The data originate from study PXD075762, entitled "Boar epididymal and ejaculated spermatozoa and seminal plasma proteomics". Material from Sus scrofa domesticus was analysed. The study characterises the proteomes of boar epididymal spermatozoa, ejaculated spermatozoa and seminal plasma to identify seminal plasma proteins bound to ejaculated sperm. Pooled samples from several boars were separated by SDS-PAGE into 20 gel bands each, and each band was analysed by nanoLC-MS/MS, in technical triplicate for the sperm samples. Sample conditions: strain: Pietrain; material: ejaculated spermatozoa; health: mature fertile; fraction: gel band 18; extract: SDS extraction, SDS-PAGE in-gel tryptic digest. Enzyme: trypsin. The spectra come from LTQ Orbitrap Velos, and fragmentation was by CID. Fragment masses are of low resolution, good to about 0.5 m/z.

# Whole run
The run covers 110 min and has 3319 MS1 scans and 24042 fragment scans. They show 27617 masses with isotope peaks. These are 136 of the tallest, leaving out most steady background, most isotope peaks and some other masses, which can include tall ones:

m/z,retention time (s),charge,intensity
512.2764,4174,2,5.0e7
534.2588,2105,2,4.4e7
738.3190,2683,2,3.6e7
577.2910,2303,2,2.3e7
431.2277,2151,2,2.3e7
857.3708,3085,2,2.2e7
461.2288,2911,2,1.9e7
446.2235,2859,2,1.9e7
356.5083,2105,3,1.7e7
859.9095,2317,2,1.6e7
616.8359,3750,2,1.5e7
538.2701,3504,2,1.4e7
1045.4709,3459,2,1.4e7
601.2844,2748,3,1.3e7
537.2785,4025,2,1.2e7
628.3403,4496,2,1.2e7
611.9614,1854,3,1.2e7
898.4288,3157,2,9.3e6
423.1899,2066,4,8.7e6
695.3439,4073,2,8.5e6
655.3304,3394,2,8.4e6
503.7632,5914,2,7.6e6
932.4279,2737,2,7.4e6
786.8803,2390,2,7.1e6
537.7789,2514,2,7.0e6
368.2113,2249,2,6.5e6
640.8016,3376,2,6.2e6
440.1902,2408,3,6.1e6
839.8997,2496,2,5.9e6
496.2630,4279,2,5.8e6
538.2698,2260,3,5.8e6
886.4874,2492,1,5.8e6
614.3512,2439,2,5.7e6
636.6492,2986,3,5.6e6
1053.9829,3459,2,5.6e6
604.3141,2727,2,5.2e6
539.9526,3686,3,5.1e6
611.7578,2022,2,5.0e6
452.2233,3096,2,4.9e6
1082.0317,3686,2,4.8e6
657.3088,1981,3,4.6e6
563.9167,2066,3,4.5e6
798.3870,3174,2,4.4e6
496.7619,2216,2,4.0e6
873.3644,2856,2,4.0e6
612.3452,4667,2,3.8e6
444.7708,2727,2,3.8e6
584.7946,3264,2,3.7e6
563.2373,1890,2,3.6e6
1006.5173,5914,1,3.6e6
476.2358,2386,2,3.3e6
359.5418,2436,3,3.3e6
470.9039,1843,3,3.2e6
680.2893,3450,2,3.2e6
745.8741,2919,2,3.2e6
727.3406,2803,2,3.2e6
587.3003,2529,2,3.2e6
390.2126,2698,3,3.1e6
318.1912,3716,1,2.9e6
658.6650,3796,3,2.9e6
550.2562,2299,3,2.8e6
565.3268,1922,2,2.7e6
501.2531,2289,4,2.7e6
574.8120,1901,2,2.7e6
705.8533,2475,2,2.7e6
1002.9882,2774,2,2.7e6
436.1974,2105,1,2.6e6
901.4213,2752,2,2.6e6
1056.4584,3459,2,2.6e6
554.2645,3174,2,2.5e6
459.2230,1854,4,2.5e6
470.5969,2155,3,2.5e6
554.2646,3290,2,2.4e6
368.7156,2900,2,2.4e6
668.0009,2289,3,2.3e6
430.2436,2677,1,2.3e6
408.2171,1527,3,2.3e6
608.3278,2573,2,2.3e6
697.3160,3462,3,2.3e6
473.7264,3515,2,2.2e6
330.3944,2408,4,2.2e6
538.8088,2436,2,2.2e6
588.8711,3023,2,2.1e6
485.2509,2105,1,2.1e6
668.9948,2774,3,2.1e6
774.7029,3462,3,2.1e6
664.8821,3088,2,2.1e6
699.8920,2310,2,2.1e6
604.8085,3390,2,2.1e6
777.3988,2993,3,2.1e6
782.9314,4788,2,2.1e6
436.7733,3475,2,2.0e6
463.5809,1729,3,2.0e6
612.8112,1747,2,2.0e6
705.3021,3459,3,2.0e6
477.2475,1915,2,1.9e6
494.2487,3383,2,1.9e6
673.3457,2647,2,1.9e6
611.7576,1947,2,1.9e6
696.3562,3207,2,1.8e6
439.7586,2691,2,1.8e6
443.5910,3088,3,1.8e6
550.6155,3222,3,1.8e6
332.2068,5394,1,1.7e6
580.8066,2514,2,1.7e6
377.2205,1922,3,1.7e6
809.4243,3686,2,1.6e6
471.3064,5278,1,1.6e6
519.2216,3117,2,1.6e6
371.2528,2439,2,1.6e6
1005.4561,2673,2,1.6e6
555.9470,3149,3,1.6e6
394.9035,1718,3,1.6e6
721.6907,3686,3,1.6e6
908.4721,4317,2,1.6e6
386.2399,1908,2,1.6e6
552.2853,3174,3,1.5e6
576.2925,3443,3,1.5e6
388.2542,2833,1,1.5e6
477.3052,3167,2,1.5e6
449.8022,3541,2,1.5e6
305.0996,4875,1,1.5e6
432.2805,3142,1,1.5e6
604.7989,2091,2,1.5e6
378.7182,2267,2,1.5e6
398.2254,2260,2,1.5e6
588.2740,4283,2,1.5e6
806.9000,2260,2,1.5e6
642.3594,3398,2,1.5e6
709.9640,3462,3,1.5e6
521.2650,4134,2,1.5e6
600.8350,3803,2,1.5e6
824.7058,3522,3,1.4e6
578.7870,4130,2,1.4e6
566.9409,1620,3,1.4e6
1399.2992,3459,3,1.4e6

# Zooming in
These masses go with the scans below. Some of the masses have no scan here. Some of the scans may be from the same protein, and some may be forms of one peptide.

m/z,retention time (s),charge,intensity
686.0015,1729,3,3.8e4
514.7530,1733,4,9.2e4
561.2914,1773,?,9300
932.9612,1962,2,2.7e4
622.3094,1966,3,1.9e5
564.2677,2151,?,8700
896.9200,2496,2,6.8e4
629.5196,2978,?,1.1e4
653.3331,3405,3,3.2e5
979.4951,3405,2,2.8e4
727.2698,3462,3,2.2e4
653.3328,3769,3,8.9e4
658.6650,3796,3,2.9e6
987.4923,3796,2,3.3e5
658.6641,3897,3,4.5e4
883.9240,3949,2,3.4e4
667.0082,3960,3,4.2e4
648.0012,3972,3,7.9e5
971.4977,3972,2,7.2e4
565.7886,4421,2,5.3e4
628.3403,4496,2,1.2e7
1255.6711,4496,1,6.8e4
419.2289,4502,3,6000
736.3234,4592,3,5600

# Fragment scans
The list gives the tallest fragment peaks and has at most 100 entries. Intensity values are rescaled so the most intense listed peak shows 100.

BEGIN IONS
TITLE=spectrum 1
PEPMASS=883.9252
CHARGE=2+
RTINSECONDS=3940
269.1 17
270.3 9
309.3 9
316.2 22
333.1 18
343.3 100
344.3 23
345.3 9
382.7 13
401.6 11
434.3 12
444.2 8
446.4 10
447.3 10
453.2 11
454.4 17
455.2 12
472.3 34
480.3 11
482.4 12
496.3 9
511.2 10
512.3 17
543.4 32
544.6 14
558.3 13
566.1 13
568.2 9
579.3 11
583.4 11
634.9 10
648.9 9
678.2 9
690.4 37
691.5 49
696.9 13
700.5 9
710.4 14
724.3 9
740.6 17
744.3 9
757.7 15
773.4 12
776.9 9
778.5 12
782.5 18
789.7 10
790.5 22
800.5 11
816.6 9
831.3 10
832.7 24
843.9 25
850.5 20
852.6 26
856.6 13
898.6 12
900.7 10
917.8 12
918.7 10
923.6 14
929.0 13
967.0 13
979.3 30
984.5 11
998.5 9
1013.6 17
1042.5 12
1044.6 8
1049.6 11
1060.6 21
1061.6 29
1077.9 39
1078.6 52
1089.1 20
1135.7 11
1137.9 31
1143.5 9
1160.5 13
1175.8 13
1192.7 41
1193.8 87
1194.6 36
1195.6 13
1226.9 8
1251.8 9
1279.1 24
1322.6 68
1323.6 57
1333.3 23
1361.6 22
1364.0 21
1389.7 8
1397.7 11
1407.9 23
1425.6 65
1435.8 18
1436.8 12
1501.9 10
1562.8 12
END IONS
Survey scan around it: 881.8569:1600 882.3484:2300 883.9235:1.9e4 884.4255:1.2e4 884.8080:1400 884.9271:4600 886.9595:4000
Interpretation: M[+15.9949]GQLEGW[+31.9898]QVFAEPKV [fairly high, 90%]
Peak assignments: b3-NH3+ = 316.2; b3+ = 333.1; y3+ = 343.3; y4+ = 472.3; y5+ = 543.4; y5+ M+1 = 544.6; b5-NH3+ = 558.3; y6+ = 690.4; b7+ = 850.5; y9+ = 1135.7; y10+ = 1192.7; y13+ = 1562.8

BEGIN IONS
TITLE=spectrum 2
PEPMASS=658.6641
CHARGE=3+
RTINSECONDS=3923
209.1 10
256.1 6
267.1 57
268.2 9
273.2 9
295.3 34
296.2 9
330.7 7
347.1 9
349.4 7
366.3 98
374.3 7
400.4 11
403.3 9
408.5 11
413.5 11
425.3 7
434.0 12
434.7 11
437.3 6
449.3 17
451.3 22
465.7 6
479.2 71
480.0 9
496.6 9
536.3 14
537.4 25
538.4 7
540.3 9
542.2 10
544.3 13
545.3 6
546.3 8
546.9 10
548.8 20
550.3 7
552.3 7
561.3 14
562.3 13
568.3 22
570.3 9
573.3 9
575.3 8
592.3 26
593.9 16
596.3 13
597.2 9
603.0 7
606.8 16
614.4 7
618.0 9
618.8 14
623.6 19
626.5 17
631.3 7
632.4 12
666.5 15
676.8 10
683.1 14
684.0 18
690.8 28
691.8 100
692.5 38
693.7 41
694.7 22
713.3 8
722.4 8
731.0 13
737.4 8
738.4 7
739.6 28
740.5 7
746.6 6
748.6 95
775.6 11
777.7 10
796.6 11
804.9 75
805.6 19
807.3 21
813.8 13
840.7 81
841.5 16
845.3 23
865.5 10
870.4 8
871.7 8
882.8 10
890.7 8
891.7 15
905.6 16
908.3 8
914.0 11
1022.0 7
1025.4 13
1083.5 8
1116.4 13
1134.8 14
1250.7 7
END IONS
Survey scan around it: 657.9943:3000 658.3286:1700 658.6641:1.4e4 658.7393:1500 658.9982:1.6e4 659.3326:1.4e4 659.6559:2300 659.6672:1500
Interpretation: FFALLTPTW[+31.9898]KAETTC[+57.0215]R [fairly high, 90%]
Peak assignments: a2+ = 267.1; b2+ = 295.3; b3+ = 366.3; b8-H2O++ = 437.3; b4+ = 479.2; b4+ M+1 = 480.0; y4+ = 537.4; y4+ M+1 = 538.4; b5+ = 592.3; y5+ = 666.5; y11++ = 691.8; b6+ = 693.7; b6+ M+1 = 694.7; y6+ = 737.4; y12++ = 748.6; y13++ = 804.9; y14++ = 840.7; y7+ = 865.5; b8+ or b15-H2O++ = 891.7; y15++ = 914.0; y8+ = 1083.5

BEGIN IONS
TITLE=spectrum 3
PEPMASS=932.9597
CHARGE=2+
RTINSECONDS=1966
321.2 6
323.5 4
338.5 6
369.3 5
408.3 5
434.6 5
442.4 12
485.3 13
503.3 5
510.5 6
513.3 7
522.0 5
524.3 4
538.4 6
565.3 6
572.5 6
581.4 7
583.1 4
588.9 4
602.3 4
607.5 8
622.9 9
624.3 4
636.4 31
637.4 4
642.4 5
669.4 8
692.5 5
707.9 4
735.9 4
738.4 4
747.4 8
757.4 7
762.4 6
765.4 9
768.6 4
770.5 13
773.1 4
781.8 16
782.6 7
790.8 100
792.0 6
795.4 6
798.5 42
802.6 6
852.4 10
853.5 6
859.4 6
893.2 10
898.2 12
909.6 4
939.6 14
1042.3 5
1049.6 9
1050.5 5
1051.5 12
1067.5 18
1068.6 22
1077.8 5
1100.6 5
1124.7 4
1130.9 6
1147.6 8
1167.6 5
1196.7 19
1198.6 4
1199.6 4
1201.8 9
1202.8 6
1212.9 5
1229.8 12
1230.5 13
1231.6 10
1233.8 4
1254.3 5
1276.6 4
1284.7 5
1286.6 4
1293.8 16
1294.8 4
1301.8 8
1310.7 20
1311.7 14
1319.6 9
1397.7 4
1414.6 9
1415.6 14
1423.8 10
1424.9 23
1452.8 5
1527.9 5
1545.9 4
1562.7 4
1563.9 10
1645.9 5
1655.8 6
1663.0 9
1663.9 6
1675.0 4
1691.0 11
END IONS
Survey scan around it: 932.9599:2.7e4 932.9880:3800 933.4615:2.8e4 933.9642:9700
Interpretation: AVDRLNEQSSEANLYR [high, 99%]
Peak assignments: y2-NH3+ = 321.2; b4+ = 442.4; b5-NH3+ = 538.4; y4+ = 565.3; y5+ = 636.4; y5+ M+1 = 637.4; b6+ = 669.4; y6+ = 765.4; a7+ = 770.5; y13++ = 790.8; b7+ = 798.5; y7+ = 852.4; y7+ M+1 = 853.5; b8-NH3+ = 909.6; y8+ = 939.6; y9-H2O+ = 1049.6; y9+ = 1067.5; b10+ = 1100.6; y10+ = 1196.7; b11+ = 1229.8; y11-NH3+ = 1293.8; y11-NH3+ M+1 = 1294.8; y11+ = 1310.7; y11+ M+1 = 1311.7; b13-NH3+ = 1397.7; b13+ = 1414.6; y12+ = 1423.8; b14+ = 1527.9; b15+ = 1691.0

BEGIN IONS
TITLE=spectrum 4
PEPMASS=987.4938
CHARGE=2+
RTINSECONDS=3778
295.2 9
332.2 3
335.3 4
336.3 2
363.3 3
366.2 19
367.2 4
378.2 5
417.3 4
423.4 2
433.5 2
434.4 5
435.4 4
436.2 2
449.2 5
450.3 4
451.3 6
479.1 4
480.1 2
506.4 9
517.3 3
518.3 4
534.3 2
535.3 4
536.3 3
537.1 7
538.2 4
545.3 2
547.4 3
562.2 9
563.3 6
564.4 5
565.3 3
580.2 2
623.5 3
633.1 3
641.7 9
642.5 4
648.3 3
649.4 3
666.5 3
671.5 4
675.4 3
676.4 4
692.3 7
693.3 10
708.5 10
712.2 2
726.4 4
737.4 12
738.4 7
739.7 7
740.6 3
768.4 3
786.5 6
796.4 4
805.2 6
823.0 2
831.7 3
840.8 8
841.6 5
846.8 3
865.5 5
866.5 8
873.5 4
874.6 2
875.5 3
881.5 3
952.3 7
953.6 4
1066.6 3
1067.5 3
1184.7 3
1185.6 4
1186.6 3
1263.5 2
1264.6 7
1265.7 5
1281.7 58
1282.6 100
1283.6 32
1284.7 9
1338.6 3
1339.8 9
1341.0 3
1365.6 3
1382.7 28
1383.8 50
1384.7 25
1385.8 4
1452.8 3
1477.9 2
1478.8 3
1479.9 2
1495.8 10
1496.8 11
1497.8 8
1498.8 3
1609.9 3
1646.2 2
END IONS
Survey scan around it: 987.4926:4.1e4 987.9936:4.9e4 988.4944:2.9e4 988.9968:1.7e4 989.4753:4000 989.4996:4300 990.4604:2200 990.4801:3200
The same neutral mass as scan 2, at another charge, but 2 min earlier. Shared peaks include that scan's b2+, b3+, b6+, y5+, y6+ and y7+.
Interpretation: FFALLTPTW[+31.9898]KAETTC[+57.0215]R [fairly high, 90%]
Peak assignments: b2+ = 295.2; y2+ = 335.3; b3+ = 366.2; b3+ M+1 = 367.2; a4+ = 451.3; y10++ = 641.7; y5+ = 666.5; b6-H2O+ = 675.4; b6+ = 693.3; y6+ = 737.4; y6+ M+1 = 738.4; y7+ = 865.5; b8-H2O+ = 873.5; b8-H2O+ M+1 = 874.6; y8-NH3+ = 1066.6; y9+ = 1184.7; y10-NH3+ = 1264.6; y10-NH3+ M+1 = 1265.7; y10+ = 1281.7; y11+ = 1382.7; y12-H2O+ = 1477.9; y12-NH3+ = 1478.8; y12-NH3+ M+1 = 1479.9; y12+ = 1495.8; y12+ M+1 = 1496.8

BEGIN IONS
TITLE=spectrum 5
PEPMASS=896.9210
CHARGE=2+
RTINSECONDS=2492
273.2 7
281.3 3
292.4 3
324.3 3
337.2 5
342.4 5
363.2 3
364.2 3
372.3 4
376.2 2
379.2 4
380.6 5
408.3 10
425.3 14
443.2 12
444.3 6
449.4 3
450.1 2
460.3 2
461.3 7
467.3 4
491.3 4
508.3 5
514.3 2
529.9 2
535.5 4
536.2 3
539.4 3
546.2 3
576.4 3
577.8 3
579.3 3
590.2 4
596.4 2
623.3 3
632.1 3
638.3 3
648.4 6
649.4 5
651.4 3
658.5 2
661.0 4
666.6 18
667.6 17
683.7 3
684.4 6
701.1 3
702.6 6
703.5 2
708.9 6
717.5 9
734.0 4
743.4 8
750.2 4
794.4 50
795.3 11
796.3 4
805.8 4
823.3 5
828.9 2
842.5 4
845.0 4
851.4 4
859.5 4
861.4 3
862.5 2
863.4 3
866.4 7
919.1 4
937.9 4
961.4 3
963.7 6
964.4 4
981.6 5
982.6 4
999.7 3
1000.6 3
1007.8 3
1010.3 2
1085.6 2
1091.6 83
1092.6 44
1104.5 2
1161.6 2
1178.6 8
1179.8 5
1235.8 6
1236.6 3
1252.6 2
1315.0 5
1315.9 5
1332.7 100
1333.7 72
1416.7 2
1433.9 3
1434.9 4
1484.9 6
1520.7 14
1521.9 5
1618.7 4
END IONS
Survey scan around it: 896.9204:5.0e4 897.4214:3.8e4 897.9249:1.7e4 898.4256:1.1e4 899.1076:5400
Interpretation: NSASTPGSPLSPTEYER [high, 99%]
Peak assignments: b3+ = 273.2; b5-H2O+ = 443.2; y3-H2O+ = 449.4; b5+ = 461.3; y3+ = 467.3; y4-NH3+ = 579.3; y4+ = 596.4; y12++ = 666.6; b8-H2O+ = 684.4; y13++ = 717.5; y6+ = 794.4; y6+ M+1 = 795.3; y7-H2O+ = 863.4; b11-H2O+ = 981.6; y9+ = 1091.6; y9+ M+1 = 1092.6; y10-NH3+ = 1161.6; y10+ = 1178.6; y11+ = 1235.8; y11+ M+1 = 1236.6; y12+ = 1332.7; y12+ M+1 = 1333.7; y13-NH3+ = 1416.7; y14+ = 1520.7; y14+ M+1 = 1521.9; b16+ = 1618.7

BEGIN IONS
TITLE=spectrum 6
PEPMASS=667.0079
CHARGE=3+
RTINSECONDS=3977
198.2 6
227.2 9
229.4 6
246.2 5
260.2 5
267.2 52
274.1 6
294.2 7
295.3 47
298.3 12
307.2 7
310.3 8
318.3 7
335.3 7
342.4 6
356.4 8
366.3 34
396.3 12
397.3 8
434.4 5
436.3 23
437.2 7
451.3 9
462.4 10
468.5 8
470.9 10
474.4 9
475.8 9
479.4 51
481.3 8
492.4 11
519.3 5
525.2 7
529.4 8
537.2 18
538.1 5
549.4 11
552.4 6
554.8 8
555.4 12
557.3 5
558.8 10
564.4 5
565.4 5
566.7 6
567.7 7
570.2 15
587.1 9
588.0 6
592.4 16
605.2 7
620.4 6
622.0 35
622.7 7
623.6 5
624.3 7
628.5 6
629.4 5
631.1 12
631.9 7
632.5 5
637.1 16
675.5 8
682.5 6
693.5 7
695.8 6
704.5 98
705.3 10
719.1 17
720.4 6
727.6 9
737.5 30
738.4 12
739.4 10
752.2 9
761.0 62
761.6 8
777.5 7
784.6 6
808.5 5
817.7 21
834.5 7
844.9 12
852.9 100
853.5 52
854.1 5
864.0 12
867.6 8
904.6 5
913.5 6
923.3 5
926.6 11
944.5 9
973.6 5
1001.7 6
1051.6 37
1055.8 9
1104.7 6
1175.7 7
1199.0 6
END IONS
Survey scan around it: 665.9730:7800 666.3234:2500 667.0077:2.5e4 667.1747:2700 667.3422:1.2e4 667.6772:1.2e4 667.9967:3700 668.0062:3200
Compared with scan 4, this peptide measures about 25.03 Da heavier. Shared peaks include scan 4's b2+, b3+, b6+, y2+ and y6+.
Interpretation: FFALLTPTWK[+57.0215]AETTC[+57.0215]R [medium, 70%]
Peak assignments: a2+ = 267.2; b2+ = 295.3; y2-NH3+ = 318.3; y2+ = 335.3; b3+ = 366.3; y3+ = 436.3; y3+ M+1 = 437.2; a4+ = 451.3; b4+ = 479.4; y4-H2O+ = 519.3; y4+ = 537.2; y4+ M+1 = 538.1; y8++ = 554.8; b5+ = 592.4; b6-H2O+ = 675.5; b6+ = 693.5; y11++ = 704.5; y6-NH3+ = 720.4; y6+ = 737.5; y6+ M+1 = 738.4; y12-H2O++ = 752.2; y12++ = 761.0; y13++ = 817.7; y14++ = 852.9; y15++ = 926.6

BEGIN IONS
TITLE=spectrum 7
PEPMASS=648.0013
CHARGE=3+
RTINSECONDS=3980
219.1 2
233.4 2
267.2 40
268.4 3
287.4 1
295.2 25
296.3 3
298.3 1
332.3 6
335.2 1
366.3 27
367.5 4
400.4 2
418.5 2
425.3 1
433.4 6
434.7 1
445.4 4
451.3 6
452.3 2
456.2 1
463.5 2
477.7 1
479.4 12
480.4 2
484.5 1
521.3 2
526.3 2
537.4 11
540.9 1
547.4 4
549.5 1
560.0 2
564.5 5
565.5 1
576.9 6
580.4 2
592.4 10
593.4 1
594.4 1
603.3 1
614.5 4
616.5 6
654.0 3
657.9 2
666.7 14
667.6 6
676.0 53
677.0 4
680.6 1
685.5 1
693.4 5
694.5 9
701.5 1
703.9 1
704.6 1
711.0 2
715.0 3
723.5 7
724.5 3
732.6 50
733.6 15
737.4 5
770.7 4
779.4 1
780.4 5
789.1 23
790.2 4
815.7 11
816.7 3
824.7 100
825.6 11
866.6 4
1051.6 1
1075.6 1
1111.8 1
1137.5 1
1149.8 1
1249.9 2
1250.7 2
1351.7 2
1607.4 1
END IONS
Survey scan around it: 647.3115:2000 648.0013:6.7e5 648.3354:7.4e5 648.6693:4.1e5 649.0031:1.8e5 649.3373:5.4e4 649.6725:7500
Compared with scan 2, this peptide measures about 31.99 Da lighter. The peaks in common include that scan's b2+, b3+, b4+, b5+, b6+, y4+ and y6+. Shifted by that mass, divided by the ion's charge: that scan's y8+ to 1051.6, y11++ to 676.0, y12++ to 732.6, y13++ to 789.1, y14++ to 824.7.
Interpretation: FFALLTPTWKAETTC[+57.0215]R [high, 99%]
Peak assignments: a2+ = 267.2; b2+ = 295.2; b3+ = 366.3; y7++ = 433.4; b4+ = 479.4; b4+ M+1 = 480.4; y4+ = 537.4; a5+ = 564.5; y9++ = 576.9; b5+ = 592.4; b5+ M+1 = 593.4; y10-H2O++ = 616.5; y11++ = 676.0; b6+ = 693.4; b12-H2O++ = 694.5; y12-H2O++ = 723.5; y12++ = 732.6; y6+ = 737.4; y13++ = 789.1; y14-H2O++ = 815.7; y14++ = 824.7; y8+ = 1051.6

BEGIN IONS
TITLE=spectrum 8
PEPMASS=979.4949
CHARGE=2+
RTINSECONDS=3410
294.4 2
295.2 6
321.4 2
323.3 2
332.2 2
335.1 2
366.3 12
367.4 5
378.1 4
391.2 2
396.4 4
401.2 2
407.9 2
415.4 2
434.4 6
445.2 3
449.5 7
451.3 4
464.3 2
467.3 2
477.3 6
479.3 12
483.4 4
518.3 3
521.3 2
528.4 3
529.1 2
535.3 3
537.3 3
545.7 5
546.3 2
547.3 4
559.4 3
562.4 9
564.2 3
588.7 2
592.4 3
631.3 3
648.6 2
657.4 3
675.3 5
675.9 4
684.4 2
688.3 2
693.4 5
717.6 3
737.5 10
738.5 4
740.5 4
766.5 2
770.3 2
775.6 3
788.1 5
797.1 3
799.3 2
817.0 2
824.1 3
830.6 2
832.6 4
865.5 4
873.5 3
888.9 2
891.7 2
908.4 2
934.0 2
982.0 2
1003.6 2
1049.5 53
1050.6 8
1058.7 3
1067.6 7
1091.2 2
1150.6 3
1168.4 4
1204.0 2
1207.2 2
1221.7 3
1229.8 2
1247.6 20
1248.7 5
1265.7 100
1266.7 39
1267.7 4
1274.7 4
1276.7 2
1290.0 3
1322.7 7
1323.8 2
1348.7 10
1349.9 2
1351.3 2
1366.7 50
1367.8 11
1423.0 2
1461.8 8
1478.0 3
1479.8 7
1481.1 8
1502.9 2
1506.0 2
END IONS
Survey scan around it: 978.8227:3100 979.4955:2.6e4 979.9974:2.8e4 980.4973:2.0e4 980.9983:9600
Against scan 7, this peptide measures about 15.99 Da heavier. Shared peaks include that scan's b2+, b3+, b4+, b5+, b6+, y4+ and y6+. Shifted by that mass, divided by the ion's charge: scan 7's y8+ to 1067.6, y12++ to 740.5.
Interpretation: FFALLTPTW[+15.9949]KAETTC[+57.0215]R [fairly high, 90%]
Peak assignments: b2+ = 295.2; b3+ = 366.3; a4+ = 451.3; b4+ = 479.3; y4+ = 537.3; b5+ = 592.4; b6+ = 693.4; y6+ = 737.5; y6+ M+1 = 738.5; y12++ = 740.5; y7+ = 865.5; b8-H2O+ = 873.5; b8+ = 891.7; y8+ = 1067.6; y9-H2O+ = 1150.6; b10+ = 1221.7; y10-H2O+ = 1247.6; y10+ = 1265.7; y10+ M+1 = 1266.7; b11-H2O+ = 1274.7; y11-H2O+ = 1348.7; y11-H2O+ M+1 = 1349.9; y11+ = 1366.7; y11+ M+1 = 1367.8; y12-H2O+ = 1461.8; y12+ = 1479.8

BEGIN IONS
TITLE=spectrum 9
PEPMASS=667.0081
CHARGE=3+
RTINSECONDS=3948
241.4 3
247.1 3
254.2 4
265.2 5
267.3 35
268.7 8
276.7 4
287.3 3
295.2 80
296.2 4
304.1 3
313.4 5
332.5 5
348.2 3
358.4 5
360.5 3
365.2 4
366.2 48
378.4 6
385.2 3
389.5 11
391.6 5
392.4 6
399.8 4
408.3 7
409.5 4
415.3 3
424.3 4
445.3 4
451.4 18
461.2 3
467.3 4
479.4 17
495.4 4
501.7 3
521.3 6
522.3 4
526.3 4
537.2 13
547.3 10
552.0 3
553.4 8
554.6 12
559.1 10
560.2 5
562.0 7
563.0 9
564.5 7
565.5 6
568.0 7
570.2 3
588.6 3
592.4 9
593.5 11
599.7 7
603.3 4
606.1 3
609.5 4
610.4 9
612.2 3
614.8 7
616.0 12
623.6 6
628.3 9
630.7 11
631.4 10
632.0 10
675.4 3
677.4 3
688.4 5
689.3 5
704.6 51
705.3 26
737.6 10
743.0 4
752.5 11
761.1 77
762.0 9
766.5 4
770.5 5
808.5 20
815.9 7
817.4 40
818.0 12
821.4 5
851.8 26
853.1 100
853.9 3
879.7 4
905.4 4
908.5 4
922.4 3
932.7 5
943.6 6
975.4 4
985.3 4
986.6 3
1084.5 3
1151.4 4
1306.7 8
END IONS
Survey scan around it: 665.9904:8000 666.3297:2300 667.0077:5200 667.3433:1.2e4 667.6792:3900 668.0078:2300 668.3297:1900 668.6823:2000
Compared with scan 7, the neutral mass is about 57.02 Da heavier. Shared peaks include that scan's b2+, b3+, b4+, b5+, y4+ and y6+. Shifted by that mass, divided by the ion's charge: that scan's y11++ to 704.6, y12++ to 761.1, y13++ to 817.4, y14++ to 853.1.
Interpretation: FFALLTPTWK[+57.0215]AETTC[+57.0215]R [low, 55%]; alternatively FFALLTPTWKAE[+57.0215]TTC[+57.0215]R [very low, 30%]
Positional isomers that this scan does not fully resolve.
Peak assignments (first sequence): a2+ = 267.3; b2+ = 295.2; b3-H2O+ = 348.2; b3+ = 366.2; a4+ = 451.4; b4+ = 479.4; y4+ = 537.2; b5+ = 592.4; b10++ = 632.0; y11++ = 704.6; y6+ = 737.6; y12++ = 761.1; y13-H2O++ = 808.5; y13++ = 817.4; y14++ = 853.1; y7+ = 922.4; y10+ = 1306.7

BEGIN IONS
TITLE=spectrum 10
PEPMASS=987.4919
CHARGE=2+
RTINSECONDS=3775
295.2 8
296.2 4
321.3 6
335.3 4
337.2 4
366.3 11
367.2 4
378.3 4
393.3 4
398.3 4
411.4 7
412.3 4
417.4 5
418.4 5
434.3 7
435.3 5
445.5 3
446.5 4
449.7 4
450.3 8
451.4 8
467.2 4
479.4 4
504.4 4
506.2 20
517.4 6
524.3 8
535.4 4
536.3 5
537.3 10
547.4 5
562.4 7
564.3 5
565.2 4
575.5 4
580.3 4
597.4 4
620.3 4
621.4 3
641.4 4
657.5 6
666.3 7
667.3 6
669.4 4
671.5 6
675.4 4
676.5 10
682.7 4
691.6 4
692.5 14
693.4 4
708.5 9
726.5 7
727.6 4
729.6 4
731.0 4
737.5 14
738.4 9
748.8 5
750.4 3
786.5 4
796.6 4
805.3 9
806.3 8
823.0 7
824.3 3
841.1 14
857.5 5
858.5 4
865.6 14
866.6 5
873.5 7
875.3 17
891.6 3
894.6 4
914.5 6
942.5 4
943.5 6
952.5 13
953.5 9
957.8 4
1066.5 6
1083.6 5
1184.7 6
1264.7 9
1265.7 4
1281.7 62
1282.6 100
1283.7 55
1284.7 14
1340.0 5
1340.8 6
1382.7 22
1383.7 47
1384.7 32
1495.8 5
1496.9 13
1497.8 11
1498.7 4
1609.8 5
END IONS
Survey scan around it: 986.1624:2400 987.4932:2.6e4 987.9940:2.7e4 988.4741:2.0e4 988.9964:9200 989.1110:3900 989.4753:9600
Same neutral mass as scan 2, in a different charge state, but 2 min earlier. Recurring here: that scan's b3+, b4+, y4+, y5+, y6+, y7+, y8+ and y13++.
Interpretation: FFALLTPTW[+31.9898]KAETTC[+57.0215]R [fairly high, 90%]
Peak assignments: b2+ = 295.2; y2+ = 335.3; b3+ = 366.3; a4+ = 451.4; b4+ = 479.4; y4+ = 537.3; y10++ = 641.4; y5+ = 666.3; b6-NH3+ = 676.5; y6+ = 737.5; y6+ M+1 = 738.4; y13++ = 805.3; y7+ = 865.6; y7+ M+1 = 866.6; b8-H2O+ = 873.5; b8+ = 891.6; y8+ = 1083.6; y9+ = 1184.7; y10-NH3+ = 1264.7; y10-NH3+ M+1 = 1265.7; y10+ = 1281.7; y11+ = 1382.7; y12+ = 1495.8

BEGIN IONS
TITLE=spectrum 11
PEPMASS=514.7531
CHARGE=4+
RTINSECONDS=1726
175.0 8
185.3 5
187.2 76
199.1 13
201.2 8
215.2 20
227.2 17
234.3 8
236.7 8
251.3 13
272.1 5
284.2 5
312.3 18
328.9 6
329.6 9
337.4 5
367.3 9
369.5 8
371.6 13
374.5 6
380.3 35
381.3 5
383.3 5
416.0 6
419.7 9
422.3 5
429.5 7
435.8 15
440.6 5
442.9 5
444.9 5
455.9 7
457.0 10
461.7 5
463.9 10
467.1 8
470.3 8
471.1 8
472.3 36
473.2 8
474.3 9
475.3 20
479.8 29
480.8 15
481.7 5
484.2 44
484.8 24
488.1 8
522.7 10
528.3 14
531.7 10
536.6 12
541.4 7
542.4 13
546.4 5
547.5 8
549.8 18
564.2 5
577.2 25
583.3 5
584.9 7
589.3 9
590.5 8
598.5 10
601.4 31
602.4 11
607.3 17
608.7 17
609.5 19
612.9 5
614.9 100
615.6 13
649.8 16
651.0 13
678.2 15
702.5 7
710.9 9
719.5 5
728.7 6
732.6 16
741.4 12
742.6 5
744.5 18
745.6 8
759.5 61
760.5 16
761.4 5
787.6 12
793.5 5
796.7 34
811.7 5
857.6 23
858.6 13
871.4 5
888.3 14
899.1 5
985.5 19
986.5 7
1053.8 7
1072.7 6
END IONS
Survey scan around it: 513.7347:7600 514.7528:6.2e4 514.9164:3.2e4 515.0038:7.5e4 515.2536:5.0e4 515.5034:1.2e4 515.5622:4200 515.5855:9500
Interpretation: TLLHKYSDIPEGTEC[+57.0215]HR [high, 99%]
Peak assignments: y1+ = 175.0; a2+ = 187.2; b2+ = 215.2; y3++ = 236.7; y2+ = 312.3; y6++ = 380.3; b7++ = 422.3; y3+ = 472.3; y3+ M+1 = 473.2; b8++ = 479.8; y13+++ = 531.7; b9++ = 536.6; y9++ = 549.8; y4-H2O+ = 583.3; b10++ = 584.9; y4+ = 601.4; y4+ M+1 = 602.4; y10++ = 607.3; y15+++ = 614.9; b12++ = 678.2; y5+ = 702.5; y12++ = 732.6; y6-H2O+ = 741.4; y6+ = 759.5; y6+ M+1 = 760.5; y13++ = 796.7; y7-NH3+ = 871.4; y7+ = 888.3; y8+ = 985.5; y8+ M+1 = 986.5

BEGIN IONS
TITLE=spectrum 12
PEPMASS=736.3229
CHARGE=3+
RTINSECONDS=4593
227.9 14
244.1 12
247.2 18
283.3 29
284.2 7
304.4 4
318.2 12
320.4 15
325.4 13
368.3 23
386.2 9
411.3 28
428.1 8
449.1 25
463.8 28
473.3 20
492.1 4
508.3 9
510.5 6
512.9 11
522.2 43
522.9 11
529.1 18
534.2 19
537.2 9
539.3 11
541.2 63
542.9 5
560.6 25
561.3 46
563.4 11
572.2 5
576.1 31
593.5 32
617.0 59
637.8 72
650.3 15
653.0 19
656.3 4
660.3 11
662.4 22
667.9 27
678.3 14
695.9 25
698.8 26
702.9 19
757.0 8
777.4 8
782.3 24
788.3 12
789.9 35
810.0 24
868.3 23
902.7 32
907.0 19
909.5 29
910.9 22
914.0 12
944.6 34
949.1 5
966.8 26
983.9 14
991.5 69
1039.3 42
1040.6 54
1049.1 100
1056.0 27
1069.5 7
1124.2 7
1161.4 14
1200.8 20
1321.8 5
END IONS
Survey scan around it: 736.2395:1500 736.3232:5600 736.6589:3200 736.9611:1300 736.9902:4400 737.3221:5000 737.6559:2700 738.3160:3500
Interpretation: no peptide assigned

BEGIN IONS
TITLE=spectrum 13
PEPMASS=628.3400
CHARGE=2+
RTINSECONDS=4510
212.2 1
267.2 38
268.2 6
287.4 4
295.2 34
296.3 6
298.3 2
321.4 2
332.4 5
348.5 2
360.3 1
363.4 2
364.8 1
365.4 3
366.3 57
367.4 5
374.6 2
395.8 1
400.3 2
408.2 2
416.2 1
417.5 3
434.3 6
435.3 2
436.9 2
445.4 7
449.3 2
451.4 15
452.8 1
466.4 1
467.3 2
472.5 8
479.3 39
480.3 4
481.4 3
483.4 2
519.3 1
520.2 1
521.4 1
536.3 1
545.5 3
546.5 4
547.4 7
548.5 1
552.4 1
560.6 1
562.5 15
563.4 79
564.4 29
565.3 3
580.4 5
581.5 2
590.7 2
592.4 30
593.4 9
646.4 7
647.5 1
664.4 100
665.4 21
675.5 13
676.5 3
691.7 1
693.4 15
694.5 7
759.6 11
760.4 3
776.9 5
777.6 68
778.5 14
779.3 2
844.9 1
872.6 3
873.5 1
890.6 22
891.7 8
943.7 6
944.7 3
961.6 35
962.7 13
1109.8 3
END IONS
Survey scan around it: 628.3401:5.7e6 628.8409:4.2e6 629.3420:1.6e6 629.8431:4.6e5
Against scan 10, this peptide measures about 718.30 Da lighter. Shared peaks include scan 10's b2+, b3+ and b4+. Shifted by that mass: scan 10's y10+ to 563.4 (y4+ here), y11+ to 664.4 (y5+ here), y12+ to 777.6 (y6+ here).
Interpretation: FFALLTPTW[+31.9898]K [fairly high, 90%]
Peak assignments: a2+ = 267.2; b2+ = 295.2; b3+ = 366.3; b3+ M+1 = 367.4; a4+ = 451.4; b4+ = 479.3; b4+ M+1 = 480.3; y4+ = 563.4; y4+ M+1 = 564.4; b5+ = 592.4; b5+ M+1 = 593.4; y5-H2O+ = 646.4; y5-H2O+ M+1 = 647.5; y5+ = 664.4; y5+ M+1 = 665.4; b6-H2O+ = 675.5; b6+ = 693.4; b6+ M+1 = 694.5; y6+ = 777.6; y6+ M+1 = 778.5; y7-H2O+ = 872.6; y7+ = 890.6; y8-H2O+ = 943.7; y8-H2O+ M+1 = 944.7; y8+ = 961.6; y8+ M+1 = 962.7; b9+ = 1109.8

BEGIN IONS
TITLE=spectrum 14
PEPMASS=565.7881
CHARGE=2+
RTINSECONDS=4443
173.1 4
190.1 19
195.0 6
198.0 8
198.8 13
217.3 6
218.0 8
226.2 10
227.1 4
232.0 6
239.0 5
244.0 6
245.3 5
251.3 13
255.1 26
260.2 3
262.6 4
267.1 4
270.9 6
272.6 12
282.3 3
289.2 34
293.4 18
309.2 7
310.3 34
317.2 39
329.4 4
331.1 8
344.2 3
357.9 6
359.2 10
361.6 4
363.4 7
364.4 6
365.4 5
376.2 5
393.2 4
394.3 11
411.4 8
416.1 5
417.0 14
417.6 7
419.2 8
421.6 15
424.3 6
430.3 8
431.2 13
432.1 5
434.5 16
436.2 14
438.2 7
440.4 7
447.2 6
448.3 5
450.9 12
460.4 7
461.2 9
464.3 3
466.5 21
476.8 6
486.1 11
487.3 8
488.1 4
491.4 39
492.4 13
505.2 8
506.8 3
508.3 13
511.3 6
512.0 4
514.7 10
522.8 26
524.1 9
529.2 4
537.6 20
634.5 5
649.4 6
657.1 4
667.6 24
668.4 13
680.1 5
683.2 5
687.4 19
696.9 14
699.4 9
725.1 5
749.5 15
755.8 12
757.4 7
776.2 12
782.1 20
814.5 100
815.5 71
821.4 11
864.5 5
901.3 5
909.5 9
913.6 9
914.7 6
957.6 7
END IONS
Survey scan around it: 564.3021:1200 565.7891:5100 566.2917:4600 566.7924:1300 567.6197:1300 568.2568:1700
Interpretation: unknown

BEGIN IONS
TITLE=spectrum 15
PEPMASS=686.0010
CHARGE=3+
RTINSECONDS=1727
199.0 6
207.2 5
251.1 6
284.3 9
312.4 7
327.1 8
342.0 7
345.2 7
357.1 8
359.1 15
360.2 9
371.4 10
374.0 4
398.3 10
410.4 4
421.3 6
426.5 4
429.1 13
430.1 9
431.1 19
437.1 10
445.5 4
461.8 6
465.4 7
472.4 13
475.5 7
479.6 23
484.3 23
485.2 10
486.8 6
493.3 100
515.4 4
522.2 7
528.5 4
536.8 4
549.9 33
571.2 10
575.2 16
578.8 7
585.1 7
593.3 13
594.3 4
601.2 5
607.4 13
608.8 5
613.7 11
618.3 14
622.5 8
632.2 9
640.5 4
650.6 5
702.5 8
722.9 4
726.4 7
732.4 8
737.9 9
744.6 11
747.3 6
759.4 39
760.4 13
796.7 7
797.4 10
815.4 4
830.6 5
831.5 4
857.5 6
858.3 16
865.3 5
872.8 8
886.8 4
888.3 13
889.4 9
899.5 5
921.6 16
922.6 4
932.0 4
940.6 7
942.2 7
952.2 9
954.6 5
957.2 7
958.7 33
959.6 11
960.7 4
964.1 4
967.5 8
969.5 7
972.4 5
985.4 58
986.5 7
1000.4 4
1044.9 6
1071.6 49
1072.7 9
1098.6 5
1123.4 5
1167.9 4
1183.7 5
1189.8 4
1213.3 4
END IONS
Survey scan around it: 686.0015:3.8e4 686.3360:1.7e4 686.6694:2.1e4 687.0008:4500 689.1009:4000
The same neutral mass as scan 11, at another charge and at about the same time. The peaks in common include that scan's y4+, y5+, y6+, y7+, y8+, y9++, y10++ and y12++.
Interpretation: TLLHKYSDIPEGTEC[+57.0215]HR [high, 99%]
Peak assignments: b4+ = 465.4; y3+ = 472.4; b8++ = 479.6; y8-H2O++ = 484.3; y8++ = 493.3; y9++ = 549.9; b5+ = 593.3; b5+ M+1 = 594.3; y4+ = 601.2; y10++ = 607.4; y5+ = 702.5; y12++ = 732.4; y6+ = 759.4; y6+ M+1 = 760.4; y7+ = 888.3; y7+ M+1 = 889.4; y15++ = 921.6; b8+ = 958.7; b8+ M+1 = 959.6; y8+ = 985.4; y8+ M+1 = 986.5; b9+ = 1071.6; b9+ M+1 = 1072.7; y9+ = 1098.6

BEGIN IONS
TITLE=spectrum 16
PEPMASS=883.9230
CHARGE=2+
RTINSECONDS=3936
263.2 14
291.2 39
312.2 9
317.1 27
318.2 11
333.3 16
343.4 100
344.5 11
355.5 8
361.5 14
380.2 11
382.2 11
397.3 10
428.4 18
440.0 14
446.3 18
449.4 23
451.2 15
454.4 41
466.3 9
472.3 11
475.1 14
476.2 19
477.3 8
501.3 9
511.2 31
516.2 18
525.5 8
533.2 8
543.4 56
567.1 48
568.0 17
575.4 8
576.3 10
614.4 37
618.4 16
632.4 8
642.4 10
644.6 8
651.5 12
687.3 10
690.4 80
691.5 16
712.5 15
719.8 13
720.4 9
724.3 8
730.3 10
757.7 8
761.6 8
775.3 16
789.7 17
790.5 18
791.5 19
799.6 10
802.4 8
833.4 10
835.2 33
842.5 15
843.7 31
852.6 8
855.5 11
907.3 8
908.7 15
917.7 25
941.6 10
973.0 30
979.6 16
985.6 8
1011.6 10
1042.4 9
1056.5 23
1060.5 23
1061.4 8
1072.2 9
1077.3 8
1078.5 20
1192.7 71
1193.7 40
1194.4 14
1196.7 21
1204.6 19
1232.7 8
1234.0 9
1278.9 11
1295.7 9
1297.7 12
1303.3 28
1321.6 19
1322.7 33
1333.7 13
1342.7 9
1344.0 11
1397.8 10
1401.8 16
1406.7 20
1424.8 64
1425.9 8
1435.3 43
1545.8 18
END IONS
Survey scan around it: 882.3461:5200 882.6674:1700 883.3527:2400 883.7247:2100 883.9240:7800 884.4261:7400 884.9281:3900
Same precursor as scan 1 and at about the same time. The peaks in common include scan 1's b3+, y3+, y4+, y5+, y6+ and y10+.
Interpretation: M[+15.9949]GQLEGW[+31.9898]QVFAEPKV [fairly high, 90%]
Peak assignments: b3+ = 333.3; y3+ = 343.4; b4-H2O+ = 428.4; b4+ = 446.3; y4-H2O+ = 454.4; y4+ = 472.3; y5-H2O+ = 525.5; y5+ = 543.4; b5+ = 575.4; b6-H2O+ = 614.4; b6+ = 632.4; y6+ = 690.4; y6+ M+1 = 691.5; y7+ = 789.7; b7-NH3+ = 833.4; y8+ = 917.7; b9-NH3+ = 1060.5; b9-NH3+ M+1 = 1061.4; y10+ = 1192.7; y10+ M+1 = 1193.7; b11+ = 1295.7; y11+ = 1321.6; b12-H2O+ = 1406.7; b12+ = 1424.8; b12+ M+1 = 1425.9

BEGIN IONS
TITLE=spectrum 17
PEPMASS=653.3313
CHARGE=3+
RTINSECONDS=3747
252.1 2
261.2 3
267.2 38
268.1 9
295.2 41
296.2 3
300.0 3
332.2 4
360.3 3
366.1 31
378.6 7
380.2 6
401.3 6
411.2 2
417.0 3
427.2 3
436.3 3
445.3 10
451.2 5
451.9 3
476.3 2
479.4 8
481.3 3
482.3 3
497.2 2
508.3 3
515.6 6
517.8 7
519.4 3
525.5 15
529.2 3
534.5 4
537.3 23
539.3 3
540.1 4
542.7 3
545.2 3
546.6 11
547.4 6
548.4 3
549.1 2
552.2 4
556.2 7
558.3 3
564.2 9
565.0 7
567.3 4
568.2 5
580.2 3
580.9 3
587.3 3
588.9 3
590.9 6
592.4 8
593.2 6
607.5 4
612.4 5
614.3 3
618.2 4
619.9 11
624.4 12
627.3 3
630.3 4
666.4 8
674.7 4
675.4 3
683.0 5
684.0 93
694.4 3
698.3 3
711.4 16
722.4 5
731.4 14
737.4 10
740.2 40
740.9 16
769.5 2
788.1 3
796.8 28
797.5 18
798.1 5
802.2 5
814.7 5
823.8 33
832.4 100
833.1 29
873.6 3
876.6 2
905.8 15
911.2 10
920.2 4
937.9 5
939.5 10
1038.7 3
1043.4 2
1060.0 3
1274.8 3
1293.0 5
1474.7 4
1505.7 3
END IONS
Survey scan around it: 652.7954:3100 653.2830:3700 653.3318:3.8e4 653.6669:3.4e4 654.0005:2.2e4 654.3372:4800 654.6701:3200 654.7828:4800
Same neutral mass as scan 8, in a different charge state, but 6 min later. Recurring here: that scan's b2+, b3+, b4+, b5+, y4+, y6+ and y12++.
Interpretation: FFALLTPTW[+15.9949]KAETTC[+57.0215]R [medium, 70%]
Peak assignments: a2+ = 267.2; b2+ = 295.2; b3+ = 366.1; y3+ = 436.3; b4+ = 479.4; y8-H2O++ = 525.5; y8++ = 534.5; y4+ = 537.3; b5+ = 592.4; y10-H2O++ = 624.4; y5+ = 666.4; y11++ = 684.0; b12++ = 711.4; y12-H2O++ = 731.4; y6+ = 737.4; y12++ = 740.2; y13++ = 796.8; y14-H2O++ or y14-NH3++ = 823.8; y14++ = 832.4; y15++ = 905.8

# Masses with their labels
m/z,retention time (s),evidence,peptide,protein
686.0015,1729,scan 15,TLLHKYSDIPEGTEC[+57.0215]HR,NDUFA11
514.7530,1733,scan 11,TLLHKYSDIPEGTEC[+57.0215]HR,NDUFA11
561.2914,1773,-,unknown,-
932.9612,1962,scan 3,AVDRLNEQSSEANLYR,NPG2 (or a close relative)
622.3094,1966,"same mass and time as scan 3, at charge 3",AVDRLNEQSSEANLYR,NPG2 (or a close relative)
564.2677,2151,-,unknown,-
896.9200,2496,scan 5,NSASTPGSPLSPTEYER,ACRBP
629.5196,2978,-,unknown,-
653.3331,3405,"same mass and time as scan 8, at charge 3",FFALLTPTW[+15.9949]KAETTC[+57.0215]R,ACRBP
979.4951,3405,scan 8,FFALLTPTW[+15.9949]KAETTC[+57.0215]R,ACRBP
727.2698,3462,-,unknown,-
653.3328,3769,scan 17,FFALLTPTW[+15.9949]KAETTC[+57.0215]R (uncertain),"ACRBP, if the peptide is right"
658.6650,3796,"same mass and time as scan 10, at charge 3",FFALLTPTW[+31.9898]KAETTC[+57.0215]R,ACRBP
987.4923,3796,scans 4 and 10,FFALLTPTW[+31.9898]KAETTC[+57.0215]R,ACRBP
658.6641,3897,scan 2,FFALLTPTW[+31.9898]KAETTC[+57.0215]R,ACRBP
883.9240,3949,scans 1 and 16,M[+15.9949]GQLEGW[+31.9898]QVFAEPKV,NDUFA11
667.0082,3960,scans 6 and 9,FFALLTPTWK[+57.0215]AETTC[+57.0215]R (uncertain),"ACRBP, if the peptide is right"
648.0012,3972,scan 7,FFALLTPTWKAETTC[+57.0215]R,ACRBP
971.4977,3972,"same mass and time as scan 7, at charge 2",FFALLTPTWKAETTC[+57.0215]R,ACRBP
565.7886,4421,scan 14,unknown,-
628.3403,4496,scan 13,FFALLTPTW[+31.9898]K,ACRBP
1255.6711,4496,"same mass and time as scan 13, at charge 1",FFALLTPTW[+31.9898]K,ACRBP
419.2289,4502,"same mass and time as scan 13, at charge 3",FFALLTPTW[+31.9898]K,ACRBP
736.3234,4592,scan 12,unknown,-

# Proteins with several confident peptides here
- Scans 1, 11, 15 and 16: 2 peptides of NADH dehydrogenase [ubiquinone] 1 alpha subcomplex subunit 11 (NDUFA11, A0A8D1UWC0). These scans cover residues 4-20 and 127-141 of its 141 residues.
- Scans 2, 4, 5, 7, 8, 9, 10 and 13: 3 peptides of Acrosin-binding protein (ACRBP, Q29016). These scans cover residues 29-61 of its 539 residues. Scans 6 and 17 may belong here too.